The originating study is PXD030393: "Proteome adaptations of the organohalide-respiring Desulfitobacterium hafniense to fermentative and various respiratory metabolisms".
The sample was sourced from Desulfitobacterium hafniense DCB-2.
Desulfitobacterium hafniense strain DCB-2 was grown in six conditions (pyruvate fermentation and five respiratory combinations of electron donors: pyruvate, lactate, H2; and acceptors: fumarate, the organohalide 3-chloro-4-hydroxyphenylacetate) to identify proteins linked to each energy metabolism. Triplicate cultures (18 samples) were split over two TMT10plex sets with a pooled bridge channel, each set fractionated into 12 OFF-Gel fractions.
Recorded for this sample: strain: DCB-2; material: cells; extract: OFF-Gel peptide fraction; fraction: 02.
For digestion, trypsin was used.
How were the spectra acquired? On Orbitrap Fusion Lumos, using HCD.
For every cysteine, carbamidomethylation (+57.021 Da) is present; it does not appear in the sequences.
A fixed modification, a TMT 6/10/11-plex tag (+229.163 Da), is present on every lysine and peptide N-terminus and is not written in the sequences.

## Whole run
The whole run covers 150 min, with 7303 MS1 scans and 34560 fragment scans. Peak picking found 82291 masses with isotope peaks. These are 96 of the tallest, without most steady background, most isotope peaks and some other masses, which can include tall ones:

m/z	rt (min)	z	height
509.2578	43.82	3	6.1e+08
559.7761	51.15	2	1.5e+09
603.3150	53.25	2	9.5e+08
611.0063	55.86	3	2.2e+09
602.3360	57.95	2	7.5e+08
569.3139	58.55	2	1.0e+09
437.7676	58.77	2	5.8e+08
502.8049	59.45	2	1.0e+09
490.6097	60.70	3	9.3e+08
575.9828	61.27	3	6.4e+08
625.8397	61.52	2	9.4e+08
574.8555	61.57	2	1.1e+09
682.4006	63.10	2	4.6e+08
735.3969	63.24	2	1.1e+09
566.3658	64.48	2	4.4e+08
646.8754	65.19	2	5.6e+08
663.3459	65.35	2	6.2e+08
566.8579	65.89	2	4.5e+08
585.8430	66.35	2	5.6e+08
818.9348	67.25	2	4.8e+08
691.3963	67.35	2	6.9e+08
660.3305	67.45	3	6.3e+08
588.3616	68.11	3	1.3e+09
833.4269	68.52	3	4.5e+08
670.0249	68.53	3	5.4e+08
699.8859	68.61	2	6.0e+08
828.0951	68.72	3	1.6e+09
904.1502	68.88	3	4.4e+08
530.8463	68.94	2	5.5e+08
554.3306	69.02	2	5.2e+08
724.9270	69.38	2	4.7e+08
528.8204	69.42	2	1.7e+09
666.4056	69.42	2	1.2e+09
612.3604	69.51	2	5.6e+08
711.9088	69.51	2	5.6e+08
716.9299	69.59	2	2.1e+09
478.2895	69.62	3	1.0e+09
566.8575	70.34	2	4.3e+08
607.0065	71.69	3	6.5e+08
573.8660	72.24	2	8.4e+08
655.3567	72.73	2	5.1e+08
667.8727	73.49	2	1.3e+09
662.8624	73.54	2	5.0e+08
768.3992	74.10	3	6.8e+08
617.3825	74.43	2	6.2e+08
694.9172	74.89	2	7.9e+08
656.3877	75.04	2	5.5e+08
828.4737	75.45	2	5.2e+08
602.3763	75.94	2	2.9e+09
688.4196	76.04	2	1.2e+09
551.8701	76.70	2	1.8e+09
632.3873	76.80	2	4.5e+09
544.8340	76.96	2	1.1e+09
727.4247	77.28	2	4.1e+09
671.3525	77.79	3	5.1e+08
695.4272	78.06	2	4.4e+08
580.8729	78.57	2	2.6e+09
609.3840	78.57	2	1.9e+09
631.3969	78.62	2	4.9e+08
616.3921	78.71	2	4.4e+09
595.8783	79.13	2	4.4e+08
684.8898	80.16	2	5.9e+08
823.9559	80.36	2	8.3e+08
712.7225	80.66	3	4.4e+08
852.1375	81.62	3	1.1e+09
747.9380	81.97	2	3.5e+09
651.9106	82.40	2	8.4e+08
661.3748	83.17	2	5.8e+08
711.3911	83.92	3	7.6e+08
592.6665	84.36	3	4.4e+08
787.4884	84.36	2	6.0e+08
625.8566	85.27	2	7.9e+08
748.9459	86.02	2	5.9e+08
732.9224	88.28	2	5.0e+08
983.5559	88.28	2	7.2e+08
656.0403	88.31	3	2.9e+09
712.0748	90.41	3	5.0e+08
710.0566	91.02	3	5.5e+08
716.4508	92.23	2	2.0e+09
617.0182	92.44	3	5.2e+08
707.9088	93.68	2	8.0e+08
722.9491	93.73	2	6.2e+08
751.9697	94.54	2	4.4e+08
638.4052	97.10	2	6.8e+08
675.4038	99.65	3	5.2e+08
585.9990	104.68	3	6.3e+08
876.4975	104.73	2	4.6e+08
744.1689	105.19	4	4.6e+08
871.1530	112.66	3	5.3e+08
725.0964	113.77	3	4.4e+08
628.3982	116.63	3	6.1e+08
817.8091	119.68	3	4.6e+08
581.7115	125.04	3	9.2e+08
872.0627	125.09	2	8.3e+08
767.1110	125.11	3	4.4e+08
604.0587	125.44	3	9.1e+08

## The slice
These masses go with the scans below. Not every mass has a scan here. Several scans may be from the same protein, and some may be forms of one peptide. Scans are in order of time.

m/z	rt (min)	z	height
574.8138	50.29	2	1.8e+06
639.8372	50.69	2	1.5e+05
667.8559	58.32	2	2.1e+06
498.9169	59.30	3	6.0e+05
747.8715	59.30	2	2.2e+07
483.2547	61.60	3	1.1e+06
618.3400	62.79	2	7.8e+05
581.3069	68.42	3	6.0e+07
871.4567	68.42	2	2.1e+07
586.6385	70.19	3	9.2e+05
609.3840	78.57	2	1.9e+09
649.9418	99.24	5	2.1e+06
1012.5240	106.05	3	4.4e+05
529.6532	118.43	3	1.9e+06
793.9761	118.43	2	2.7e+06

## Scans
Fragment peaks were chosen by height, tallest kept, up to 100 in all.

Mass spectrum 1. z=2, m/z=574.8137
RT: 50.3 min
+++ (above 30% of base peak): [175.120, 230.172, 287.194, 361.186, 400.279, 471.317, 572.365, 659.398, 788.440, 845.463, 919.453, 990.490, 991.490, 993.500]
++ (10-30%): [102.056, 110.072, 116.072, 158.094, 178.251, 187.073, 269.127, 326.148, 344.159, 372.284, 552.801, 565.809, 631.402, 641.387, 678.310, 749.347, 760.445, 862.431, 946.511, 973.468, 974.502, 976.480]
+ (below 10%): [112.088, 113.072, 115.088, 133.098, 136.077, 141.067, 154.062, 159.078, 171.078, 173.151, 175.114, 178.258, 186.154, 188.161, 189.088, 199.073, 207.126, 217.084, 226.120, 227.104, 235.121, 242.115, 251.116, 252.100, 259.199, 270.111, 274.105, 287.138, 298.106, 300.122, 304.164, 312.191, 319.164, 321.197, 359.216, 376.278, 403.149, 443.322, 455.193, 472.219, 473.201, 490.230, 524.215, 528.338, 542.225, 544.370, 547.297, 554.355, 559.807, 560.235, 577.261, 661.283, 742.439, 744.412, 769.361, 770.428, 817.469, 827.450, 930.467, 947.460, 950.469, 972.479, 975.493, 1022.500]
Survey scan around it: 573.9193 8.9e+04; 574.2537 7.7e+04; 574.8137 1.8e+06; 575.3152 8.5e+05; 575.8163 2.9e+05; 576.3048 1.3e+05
Fragment ions: 175.120 is y1, 304.164 is y2, 361.186 is y3, 490.230 is y4, 577.261 is y5, 678.310 is y6, 749.347 is y7, 862.431 is y8, 287.194 is b1, 400.279 is b2, 471.317 is b3, 572.365 is b4, 659.398 is b5, 788.440 is b6, 845.463 is b7, 974.502 is b8, 158.094 is y1-NH3, 287.138 is y2-NH3, 344.159 is y3-NH3, 472.219 is y4-H2O, 473.201 is y4-NH3, 560.235 is y5-NH3, 661.283 is y6-NH3, 554.355 is b4-H2O, 641.387 is b5-H2O, 770.428 is b6-H2O, 827.450 is b7-H2O, 259.199 is a1, 372.284 is a2, 443.322 is a3, 544.370 is a4, 631.402 is a5, 760.445 is a6, 817.469 is a7, 946.511 is a8, 565.809 is p-H2O^2, 159.078 is internal EG-CO, 171.078 is internal TS-H2O, 187.073 is internal EG, 189.088 is internal TS, 199.073 is internal SE-H2O, 217.084 is internal SE, 274.105 is internal SEG, 403.149 is internal SEGE, 102.056 is imm E, 112.088 is imm R-NH3, 230.172 is whole tag
Putative peptide: GLATSEGER, 0.99
Protein: Uroporphyrinogen decarboxylase (URO-D) domain-containing protein (Dhaf_2932, B8FYN2)

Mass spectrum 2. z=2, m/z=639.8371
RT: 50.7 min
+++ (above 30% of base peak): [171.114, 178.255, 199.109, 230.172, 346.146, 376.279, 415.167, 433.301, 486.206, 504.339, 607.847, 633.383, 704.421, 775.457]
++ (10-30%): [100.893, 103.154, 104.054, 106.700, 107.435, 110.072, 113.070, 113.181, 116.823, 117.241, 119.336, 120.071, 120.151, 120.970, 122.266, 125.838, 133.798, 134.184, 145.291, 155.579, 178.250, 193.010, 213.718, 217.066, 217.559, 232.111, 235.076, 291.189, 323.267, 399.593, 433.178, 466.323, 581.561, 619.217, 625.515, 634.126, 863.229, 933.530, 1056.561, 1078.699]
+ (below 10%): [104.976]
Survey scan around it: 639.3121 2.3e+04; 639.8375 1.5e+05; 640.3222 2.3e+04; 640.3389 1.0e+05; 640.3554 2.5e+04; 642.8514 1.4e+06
Fragment ions: no assignments
Putative peptide: unidentified

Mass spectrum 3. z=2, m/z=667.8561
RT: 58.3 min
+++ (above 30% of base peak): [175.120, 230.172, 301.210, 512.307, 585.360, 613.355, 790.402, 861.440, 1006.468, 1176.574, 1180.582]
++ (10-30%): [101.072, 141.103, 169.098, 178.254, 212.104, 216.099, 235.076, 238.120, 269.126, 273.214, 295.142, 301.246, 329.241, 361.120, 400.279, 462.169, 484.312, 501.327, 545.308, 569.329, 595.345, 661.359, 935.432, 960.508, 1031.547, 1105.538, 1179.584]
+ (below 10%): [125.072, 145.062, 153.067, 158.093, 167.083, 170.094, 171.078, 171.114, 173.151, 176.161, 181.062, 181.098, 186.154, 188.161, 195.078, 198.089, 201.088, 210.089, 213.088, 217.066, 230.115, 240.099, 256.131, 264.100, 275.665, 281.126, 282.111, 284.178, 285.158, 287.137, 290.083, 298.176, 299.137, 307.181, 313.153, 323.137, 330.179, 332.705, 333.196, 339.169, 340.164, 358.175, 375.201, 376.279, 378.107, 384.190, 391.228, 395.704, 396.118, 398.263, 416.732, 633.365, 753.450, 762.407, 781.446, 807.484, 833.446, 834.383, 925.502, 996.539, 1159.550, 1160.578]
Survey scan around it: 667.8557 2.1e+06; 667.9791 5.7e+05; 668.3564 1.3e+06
Fragment ions: 175.120 is y1, 375.201 is y3, 545.308 is y5, 834.383 is y7, 935.432 is y8, 1006.468 is y9, 329.241 is b1, 400.279 is b2, 501.327 is b3, 661.359 is b4, 790.402 is b5, 861.440 is b6, 960.508 is b7, 1031.547 is b8, 158.093 is y1-NH3, 287.137 is y2-NH3, 358.175 is y3-NH3, 301.246 is a1, 633.365 is a4, 762.407 is a5, 833.446 is a6, 361.120 is internal CEA, 462.169 is internal ATCE, 230.172 is whole tag
Putative peptide: VATCEAVAER, 0.99
Protein: 4Fe-4S ferredoxin, iron-sulphur binding, conserved site (Dhaf_3777, B8FRN3)

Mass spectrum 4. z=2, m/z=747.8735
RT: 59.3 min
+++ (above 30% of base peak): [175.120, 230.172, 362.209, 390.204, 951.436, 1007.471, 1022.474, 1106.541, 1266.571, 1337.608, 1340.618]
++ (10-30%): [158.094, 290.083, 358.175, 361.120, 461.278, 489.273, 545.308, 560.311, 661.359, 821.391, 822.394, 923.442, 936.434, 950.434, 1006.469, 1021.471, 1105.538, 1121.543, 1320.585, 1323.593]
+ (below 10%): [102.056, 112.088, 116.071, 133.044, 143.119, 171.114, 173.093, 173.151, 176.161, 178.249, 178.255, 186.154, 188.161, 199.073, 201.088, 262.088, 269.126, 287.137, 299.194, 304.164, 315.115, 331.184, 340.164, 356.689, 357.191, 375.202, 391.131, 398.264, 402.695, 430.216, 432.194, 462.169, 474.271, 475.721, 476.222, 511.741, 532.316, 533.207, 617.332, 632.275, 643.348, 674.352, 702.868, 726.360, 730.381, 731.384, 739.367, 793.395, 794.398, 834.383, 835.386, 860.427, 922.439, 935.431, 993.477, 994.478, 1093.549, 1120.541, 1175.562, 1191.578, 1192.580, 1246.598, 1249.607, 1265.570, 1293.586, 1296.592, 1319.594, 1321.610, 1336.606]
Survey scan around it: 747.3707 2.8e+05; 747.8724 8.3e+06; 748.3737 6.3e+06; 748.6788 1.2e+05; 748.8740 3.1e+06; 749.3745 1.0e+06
Compared with scan 3, this peptide measures about 160.03 Da heavier. Shared peaks include that scan's y1, y3, y5, y7, y8 and y9. Moved by the same mass: that scan's b1 to 489.273 (b2 here), b2 to 560.311 (b3 here), b3 to 661.359 (b4 here), b4 to 821.391 (b5 here), b5 to 950.434 (b6 here).
Fragment ions: 175.120 is y1, 304.164 is y2, 375.202 is y3, 474.271 is y4, 545.308 is y5, 674.352 is y6, 834.383 is y7, 935.431 is y8, 1006.469 is y9, 1105.538 is y10, 390.204 is b1, 489.273 is b2, 560.311 is b3, 661.359 is b4, 821.391 is b5, 950.434 is b6, 1021.471 is b7, 1120.541 is b8, 1191.578 is b9, 158.094 is y1-NH3, 287.137 is y2-NH3, 357.191 is y3-H2O, 358.175 is y3-NH3, 643.348 is b4-H2O, 362.209 is a1, 461.278 is a2, 532.316 is a3, 793.395 is a5, 922.439 is a6, 993.477 is a7, 361.120 is internal CEA, 391.131 is internal TCE, 432.194 is internal VATC, 462.169 is internal ATCE, 102.056 is imm E, 112.088 is imm R-NH3, 133.044 is imm C(cam), 230.172 is whole tag, 822.394 is b5+i, 835.386 is y7+i
Putative peptide: CVATCEAVAER, 0.99
Protein: 4Fe-4S ferredoxin, iron-sulphur binding, conserved site (Dhaf_3777, B8FRN3)

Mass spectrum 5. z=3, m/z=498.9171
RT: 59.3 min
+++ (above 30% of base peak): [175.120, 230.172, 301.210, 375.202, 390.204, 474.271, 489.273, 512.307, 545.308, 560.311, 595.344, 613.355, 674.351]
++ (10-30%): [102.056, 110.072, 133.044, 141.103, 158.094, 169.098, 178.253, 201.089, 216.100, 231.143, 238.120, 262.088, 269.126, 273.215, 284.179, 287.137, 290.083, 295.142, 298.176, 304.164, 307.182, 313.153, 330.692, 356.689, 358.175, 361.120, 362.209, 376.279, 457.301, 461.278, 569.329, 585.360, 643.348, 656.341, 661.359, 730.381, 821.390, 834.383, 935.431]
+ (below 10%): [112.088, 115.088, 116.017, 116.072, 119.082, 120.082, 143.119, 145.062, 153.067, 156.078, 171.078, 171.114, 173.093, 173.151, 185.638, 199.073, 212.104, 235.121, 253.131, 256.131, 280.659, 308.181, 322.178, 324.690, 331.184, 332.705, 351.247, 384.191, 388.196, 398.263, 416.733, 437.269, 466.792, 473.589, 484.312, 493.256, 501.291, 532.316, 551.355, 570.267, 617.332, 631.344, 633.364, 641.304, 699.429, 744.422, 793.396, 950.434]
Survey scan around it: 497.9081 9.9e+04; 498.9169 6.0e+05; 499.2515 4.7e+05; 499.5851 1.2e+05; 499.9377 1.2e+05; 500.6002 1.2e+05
The same neutral mass as scan 4, in a different charge state and at about the same time. Recurring here: that scan's y1, y2, y3, y4, y5, y6, y7 and y8.
Fragment ions: 175.120 is y1, 304.164 is y2, 375.202 is y3, 474.271 is y4, 545.308 is y5, 674.351 is y6, 834.383 is y7, 935.431 is y8, 390.204 is b1, 489.273 is b2, 560.311 is b3, 661.359 is b4, 821.390 is b5, 950.434 is b6, 158.094 is y1-NH3, 287.137 is y2-NH3, 358.175 is y3-NH3, 656.341 is y6-H2O, 643.348 is b4-H2O, 362.209 is a1, 461.278 is a2, 532.316 is a3, 633.364 is a4, 793.396 is a5, 143.119 is internal VA-CO, 171.114 is internal VA, 173.093 is internal AT, 201.089 is internal EA, 262.088 is internal TC, 290.083 is internal CE, 361.120 is internal CEA, 102.056 is imm E, 112.088 is imm R-NH3, 133.044 is imm C(cam), 230.172 is whole tag
Putative peptide: CVATCEAVAER, 0.99
Protein: 4Fe-4S ferredoxin, iron-sulphur binding, conserved site (Dhaf_3777, B8FRN3)

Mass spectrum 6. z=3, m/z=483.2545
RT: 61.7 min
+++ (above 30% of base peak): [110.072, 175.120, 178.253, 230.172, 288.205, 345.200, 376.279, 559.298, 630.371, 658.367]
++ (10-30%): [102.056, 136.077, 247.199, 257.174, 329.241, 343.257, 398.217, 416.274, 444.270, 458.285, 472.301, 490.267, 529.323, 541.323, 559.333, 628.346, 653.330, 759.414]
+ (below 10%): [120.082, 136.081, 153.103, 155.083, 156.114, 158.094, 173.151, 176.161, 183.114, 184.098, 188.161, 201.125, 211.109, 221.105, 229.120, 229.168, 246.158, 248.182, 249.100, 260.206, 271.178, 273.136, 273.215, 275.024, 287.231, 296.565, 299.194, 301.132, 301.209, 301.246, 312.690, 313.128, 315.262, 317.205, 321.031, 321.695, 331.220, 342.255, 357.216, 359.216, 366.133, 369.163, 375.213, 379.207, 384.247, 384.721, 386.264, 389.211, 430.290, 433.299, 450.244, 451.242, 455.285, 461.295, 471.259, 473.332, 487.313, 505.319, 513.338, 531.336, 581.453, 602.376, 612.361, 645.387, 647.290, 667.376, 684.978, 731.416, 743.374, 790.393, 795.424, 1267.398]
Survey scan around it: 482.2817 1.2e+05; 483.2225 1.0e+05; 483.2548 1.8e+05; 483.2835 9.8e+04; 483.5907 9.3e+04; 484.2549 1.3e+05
Fragment ions: 175.120 is y1, 288.205 is y2, 490.267 is y4, 653.330 is y5, 790.393 is y6, 343.257 is b1, 472.301 is b2, 529.323 is b3, 658.367 is b4, 795.424 is b5, 398.217 is b5^2, 158.094 is y1-NH3, 271.178 is y2-NH3, 389.211 is b5-H2O^2, 315.262 is a1, 630.371 is a4, 366.133 is internal YSD, 102.056 is imm E, 110.072 is imm H, 136.077 is imm Y, 230.172 is whole tag
Putative peptide: LEGEHYSDIR, 0.99
Protein: ATP-dependent DNA helicase replicase (Dhaf_2268, B8FST8)

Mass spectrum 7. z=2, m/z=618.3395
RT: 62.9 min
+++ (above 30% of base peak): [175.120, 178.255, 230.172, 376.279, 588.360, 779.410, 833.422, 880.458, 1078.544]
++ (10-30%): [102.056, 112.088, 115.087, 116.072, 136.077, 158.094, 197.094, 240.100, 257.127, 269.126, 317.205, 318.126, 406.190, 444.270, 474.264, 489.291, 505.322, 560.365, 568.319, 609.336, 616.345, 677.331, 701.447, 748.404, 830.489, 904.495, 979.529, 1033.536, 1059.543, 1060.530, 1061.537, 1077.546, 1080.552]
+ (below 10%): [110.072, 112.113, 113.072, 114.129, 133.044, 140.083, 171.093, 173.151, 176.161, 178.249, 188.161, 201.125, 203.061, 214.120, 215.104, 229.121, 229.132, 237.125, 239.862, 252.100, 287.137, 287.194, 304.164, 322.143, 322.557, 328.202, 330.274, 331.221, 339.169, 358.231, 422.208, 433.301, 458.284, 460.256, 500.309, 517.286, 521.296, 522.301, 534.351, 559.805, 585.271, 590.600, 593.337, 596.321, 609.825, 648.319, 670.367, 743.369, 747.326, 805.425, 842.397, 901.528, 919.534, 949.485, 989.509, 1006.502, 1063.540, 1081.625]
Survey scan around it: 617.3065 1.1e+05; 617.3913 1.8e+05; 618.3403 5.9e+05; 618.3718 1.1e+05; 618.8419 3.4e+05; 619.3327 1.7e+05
Fragment ions: 175.120 is y1, 406.190 is y3, 648.319 is y5, 949.485 is y8, 287.194 is b1, 489.291 is b3, 588.360 is b4, 701.447 is b5, 830.489 is b6, 901.528 is b7, 158.094 is y1-NH3, 318.126 is y2-NH3, 560.365 is a4, 609.336 is p-H2O^2, 609.825 is p-NH3^2, 102.056 is imm E, 112.088 is imm R-NH3, 133.044 is imm C(cam), 230.172 is whole tag
Putative peptide: GTTVLEACR, 0.99
Protein: 4Fe-4S ferredoxin, iron-sulphur binding, conserved site (Dhaf_3777, B8FRN3)

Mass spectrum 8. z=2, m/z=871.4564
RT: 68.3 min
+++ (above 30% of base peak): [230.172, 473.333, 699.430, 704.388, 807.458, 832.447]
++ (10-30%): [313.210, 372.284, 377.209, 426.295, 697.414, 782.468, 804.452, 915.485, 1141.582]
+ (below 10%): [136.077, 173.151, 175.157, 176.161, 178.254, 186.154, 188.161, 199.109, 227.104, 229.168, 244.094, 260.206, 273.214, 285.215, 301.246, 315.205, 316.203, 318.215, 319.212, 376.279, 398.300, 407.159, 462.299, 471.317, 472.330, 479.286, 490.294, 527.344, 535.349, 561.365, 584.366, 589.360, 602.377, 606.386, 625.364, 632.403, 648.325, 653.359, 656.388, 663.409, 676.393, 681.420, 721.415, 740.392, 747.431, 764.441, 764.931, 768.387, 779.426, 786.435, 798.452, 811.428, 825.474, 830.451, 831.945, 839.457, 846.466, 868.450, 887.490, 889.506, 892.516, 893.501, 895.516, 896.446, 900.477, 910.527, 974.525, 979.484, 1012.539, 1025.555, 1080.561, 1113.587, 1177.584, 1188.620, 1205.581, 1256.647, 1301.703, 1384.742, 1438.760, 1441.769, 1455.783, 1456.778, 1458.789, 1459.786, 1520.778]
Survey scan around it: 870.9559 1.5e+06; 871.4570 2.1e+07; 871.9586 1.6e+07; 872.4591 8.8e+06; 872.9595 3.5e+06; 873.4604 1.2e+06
Fragment ions: 376.279 is y1, 473.333 is y2, 602.377 is y3, 699.430 is y4, 846.466 is y5, 974.525 is y6, 377.209 is b1, 490.294 is b2, 653.359 is b3, 768.387 is b4, 896.446 is b5, 584.366 is y3-H2O, 681.420 is y4-H2O, 782.468 is y5-CH4SO, 910.527 is y6-CH4SO, 1025.555 is y7-CH4SO, 1188.620 is y8-CH4SO, 1301.703 is y9-CH4SO, 426.295 is b2-CH4SO, 589.360 is b3-CH4SO, 704.388 is b4-CH4SO, 832.447 is b5-CH4SO, 979.484 is b6-CH4SO, 1205.581 is b8-CH4SO, 462.299 is a2, 625.364 is a3, 740.392 is a4, 868.450 is a5, 839.457 is p-CH4SO^2, 407.159 is internal YDQ, 136.077 is imm Y, 230.172 is whole tag
Putative peptide: M(ox)IYDQM(ox)PEPK, 0.99
Protein: NADH-quinone oxidoreductase subunit B (nuoB, B8FRK6)

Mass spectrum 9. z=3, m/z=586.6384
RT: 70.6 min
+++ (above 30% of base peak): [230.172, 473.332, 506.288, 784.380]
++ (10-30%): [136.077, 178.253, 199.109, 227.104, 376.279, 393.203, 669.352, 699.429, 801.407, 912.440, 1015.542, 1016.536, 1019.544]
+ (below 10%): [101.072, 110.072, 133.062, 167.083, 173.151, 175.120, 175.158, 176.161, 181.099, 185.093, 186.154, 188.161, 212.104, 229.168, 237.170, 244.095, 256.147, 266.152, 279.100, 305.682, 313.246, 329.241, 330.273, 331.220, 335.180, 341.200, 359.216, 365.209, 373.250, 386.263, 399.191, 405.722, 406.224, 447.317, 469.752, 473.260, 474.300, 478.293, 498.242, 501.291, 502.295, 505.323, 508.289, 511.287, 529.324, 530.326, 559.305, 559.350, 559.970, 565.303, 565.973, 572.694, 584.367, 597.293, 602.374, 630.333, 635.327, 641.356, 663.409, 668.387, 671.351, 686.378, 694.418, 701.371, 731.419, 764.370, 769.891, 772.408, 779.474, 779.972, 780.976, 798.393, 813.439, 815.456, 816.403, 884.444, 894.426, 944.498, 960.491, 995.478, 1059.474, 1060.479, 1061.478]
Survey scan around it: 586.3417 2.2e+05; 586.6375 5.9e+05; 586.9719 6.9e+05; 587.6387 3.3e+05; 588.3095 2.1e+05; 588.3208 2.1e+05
Against scan 8, the neutral mass is about 16.00 Da heavier. Shared peaks include scan 8's y1, y2, y3 and y4. Moved by the same mass: that scan's b1 to 393.203, b2 to 506.288, b3 to 669.352, b4 to 784.380, b5 to 912.440.
Fragment ions: 376.279 is y1, 473.332 is y2, 237.170 is y2^2, 602.374 is y3, 699.429 is y4, 393.203 is b1, 506.288 is b2, 669.352 is b3, 784.380 is b4, 912.440 is b5, 1059.474 is b6, 584.367 is y3-H2O, 894.426 is b5-H2O, 995.478 is b6-CH4SO, 365.209 is a1, 478.293 is a2, 641.356 is a3, 884.444 is a5, 565.303 is p-CH4SO^3, 199.109 is internal PE-CO, 227.104 is internal PE, 244.095 is internal DQ, 279.100 is internal YD, 101.072 is imm Q, 136.077 is imm Y, 230.172 is whole tag, 1060.479 is b6+i, 1061.478 is b6+2i
Putative peptide: M(diox)IYDQM(ox)PEPK, 0.90
Protein: NADH-quinone oxidoreductase subunit B (nuoB, B8FRK6)

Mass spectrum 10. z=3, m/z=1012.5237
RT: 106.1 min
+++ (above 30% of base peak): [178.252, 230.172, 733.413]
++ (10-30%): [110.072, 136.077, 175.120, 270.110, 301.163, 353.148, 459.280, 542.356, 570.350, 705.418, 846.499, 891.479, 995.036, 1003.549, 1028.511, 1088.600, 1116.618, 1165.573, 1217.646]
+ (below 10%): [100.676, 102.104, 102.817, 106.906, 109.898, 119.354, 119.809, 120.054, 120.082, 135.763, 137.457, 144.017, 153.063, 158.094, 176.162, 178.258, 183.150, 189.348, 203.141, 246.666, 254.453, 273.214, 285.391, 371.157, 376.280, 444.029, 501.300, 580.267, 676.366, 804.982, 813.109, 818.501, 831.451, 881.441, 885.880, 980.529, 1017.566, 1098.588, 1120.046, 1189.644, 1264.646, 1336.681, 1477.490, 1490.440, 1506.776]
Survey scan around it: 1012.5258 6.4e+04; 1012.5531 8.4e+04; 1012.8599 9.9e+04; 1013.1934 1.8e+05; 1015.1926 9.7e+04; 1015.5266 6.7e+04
Fragment ions: 175.120 is y1, 881.441 is y7, 1028.511 is y8, 1165.573 is y9, 1264.646 is y10, 570.350 is b4, 733.413 is b5, 846.499 is b6, 1017.566 is b8, 1088.600 is b9, 1217.646 is b10, 158.094 is y1-NH3, 542.356 is a4, 705.418 is a5, 818.501 is a6, 1189.644 is a10, 270.110 is internal PGD, 371.157 is internal PGDT, 110.072 is imm H, 120.082 is imm F, 136.077 is imm Y, 230.172 is whole tag
Putative peptide: SGPVYINGAEPGDTLAVHFESIEFTR, 0.90
Protein: Acetamidase/Formamidase (Dhaf_3981, B8FSX8)

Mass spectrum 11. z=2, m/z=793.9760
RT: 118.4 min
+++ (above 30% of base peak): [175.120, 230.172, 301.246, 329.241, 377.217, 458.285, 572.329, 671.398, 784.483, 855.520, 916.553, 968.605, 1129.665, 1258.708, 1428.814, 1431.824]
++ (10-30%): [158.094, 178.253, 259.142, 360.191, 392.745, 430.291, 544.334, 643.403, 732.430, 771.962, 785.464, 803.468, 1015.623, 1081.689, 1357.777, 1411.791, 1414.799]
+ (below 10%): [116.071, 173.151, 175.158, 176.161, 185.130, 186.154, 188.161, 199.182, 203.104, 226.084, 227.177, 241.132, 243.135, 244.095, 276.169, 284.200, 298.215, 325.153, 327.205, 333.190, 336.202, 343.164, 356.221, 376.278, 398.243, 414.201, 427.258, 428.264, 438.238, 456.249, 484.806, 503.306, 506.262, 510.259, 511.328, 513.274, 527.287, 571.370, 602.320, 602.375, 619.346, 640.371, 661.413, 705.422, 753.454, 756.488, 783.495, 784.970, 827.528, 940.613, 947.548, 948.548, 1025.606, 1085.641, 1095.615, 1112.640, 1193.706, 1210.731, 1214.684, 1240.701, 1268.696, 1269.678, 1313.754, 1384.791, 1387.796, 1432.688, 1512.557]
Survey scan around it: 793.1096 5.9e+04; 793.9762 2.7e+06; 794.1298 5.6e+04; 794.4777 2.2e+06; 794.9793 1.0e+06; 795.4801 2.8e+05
Fragment ions: 175.120 is y1, 276.169 is y2, 377.217 is y3, 506.262 is y4, 619.346 is y5, 732.430 is y6, 803.468 is y7, 916.553 is y8, 1015.623 is y9, 1129.665 is y10, 1258.708 is y11, 329.241 is b1, 458.285 is b2, 572.329 is b3, 671.398 is b4, 784.483 is b5, 855.520 is b6, 968.605 is b7, 1081.689 is b8, 1210.731 is b9, 158.094 is y1-NH3, 259.142 is y2-NH3, 360.191 is y3-NH3, 602.320 is y5-NH3, 1112.640 is y10-NH3, 1240.701 is y11-H2O, 1193.706 is b9-NH3, 301.246 is a1, 430.291 is a2, 544.334 is a3, 643.403 is a4, 756.488 is a5, 827.528 is a6, 940.613 is a7, 784.970 is p-H2O^2, 785.464 is p-NH3^2, 185.130 is internal IA, 199.182 is internal LI-CO, 203.104 is internal TT, 226.084 is internal EN-H2O, 227.177 is internal LI, 243.135 is internal IE, 244.095 is internal EN, 284.200 is internal VIA, 298.215 is internal IAL, 325.153 is internal ENV-H2O, 327.205 is internal NVI, 343.164 is internal ENV, 356.221 is internal LIE, 398.243 is internal NVIA, 427.258 is internal ALIE, 456.249 is internal ENVI, 230.172 is whole tag
Putative peptide: VENVIALIETTR, 0.99
Protein: Uroporphyrinogen decarboxylase (URO-D) domain-containing protein (Dhaf_2932, B8FYN2)

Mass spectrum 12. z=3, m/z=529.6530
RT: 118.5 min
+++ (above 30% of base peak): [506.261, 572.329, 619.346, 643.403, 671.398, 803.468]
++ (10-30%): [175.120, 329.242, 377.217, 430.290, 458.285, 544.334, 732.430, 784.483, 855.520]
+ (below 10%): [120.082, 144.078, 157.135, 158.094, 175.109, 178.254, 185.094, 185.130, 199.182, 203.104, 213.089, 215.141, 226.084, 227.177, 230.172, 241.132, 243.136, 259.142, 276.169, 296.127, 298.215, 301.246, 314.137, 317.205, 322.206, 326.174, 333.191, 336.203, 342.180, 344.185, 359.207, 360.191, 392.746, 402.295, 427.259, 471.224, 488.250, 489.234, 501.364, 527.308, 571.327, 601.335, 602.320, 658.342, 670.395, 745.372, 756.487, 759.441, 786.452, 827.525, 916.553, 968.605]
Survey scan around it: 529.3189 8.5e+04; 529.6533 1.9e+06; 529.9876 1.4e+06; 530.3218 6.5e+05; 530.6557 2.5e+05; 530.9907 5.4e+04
The same neutral mass as scan 11, at another charge and at about the same time. The peaks in common include that scan's y1, y2, y3, y4, y5, y6, y7 and y8.
Fragment ions: 175.120 is y1, 276.169 is y2, 377.217 is y3, 506.261 is y4, 619.346 is y5, 732.430 is y6, 803.468 is y7, 916.553 is y8, 329.242 is b1, 458.285 is b2, 572.329 is b3, 671.398 is b4, 784.483 is b5, 855.520 is b6, 968.605 is b7, 158.094 is y1-NH3, 259.142 is y2-NH3, 359.207 is y3-H2O, 360.191 is y3-NH3, 488.250 is y4-H2O, 489.234 is y4-NH3, 601.335 is y5-H2O, 602.320 is y5-NH3, 301.246 is a1, 430.290 is a2, 544.334 is a3, 643.403 is a4, 756.487 is a5, 827.525 is a6, 157.135 is internal IA-CO, 175.109 is internal TT-CO, 185.094 is internal TT-H2O, 185.130 is internal IA, 199.182 is internal LI-CO, 203.104 is internal TT, 215.141 is internal IE-CO, 227.177 is internal LI, 243.136 is internal IE, 298.215 is internal IAL, 326.174 is internal IET-H2O, 344.185 is internal IET, 427.259 is internal ALIE, 230.172 is whole tag
Putative peptide: VENVIALIETTR, 0.99
Protein: Uroporphyrinogen decarboxylase (URO-D) domain-containing protein (Dhaf_2932, B8FYN2)

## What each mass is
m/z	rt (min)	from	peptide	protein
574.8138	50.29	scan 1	GLATSEGER	Uroporphyrinogen decarboxylase (URO-D) domain-containing protein (B8FYN2)
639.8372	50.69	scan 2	unknown	-
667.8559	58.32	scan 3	VATCEAVAER	4Fe-4S ferredoxin, iron-sulphur binding, conserved site (B8FRN3)
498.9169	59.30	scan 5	CVATCEAVAER	4Fe-4S ferredoxin, iron-sulphur binding, conserved site (B8FRN3)
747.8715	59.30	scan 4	CVATCEAVAER	4Fe-4S ferredoxin, iron-sulphur binding, conserved site (B8FRN3)
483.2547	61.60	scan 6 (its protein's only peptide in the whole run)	LEGEHYSDIR	ATP-dependent DNA helicase replicase (B8FST8) (rests on one peptide)
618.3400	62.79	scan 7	GTTVLEACR	4Fe-4S ferredoxin, iron-sulphur binding, conserved site (B8FRN3)
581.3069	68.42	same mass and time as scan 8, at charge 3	M(ox)IYDQM(ox)PEPK	nuoB
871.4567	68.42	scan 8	M(ox)IYDQM(ox)PEPK	nuoB
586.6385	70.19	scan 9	M(diox)IYDQM(ox)PEPK	nuoB
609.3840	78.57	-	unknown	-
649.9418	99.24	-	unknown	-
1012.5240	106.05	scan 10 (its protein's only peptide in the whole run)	SGPVYINGAEPGDTLAVHFESIEFTR	Acetamidase/Formamidase (B8FSX8) (rests on one peptide)
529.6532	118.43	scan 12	VENVIALIETTR	Uroporphyrinogen decarboxylase (URO-D) domain-containing protein (B8FYN2)
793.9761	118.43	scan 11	VENVIALIETTR	Uroporphyrinogen decarboxylase (URO-D) domain-containing protein (B8FYN2)

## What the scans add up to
- Scans 1, 11 and 12: 2 peptides of Uroporphyrinogen decarboxylase (URO-D) domain-containing protein (Dhaf_2932, B8FYN2). These scans cover residues 236-244 and 380-391 of its 397 residues.
- Scans 3, 4, 5 and 7: 3 peptides of 4Fe-4S ferredoxin, iron-sulphur binding, conserved site (Dhaf_3777, B8FRN3). These scans cover residues 18-26 and 154-164 of its 310 residues.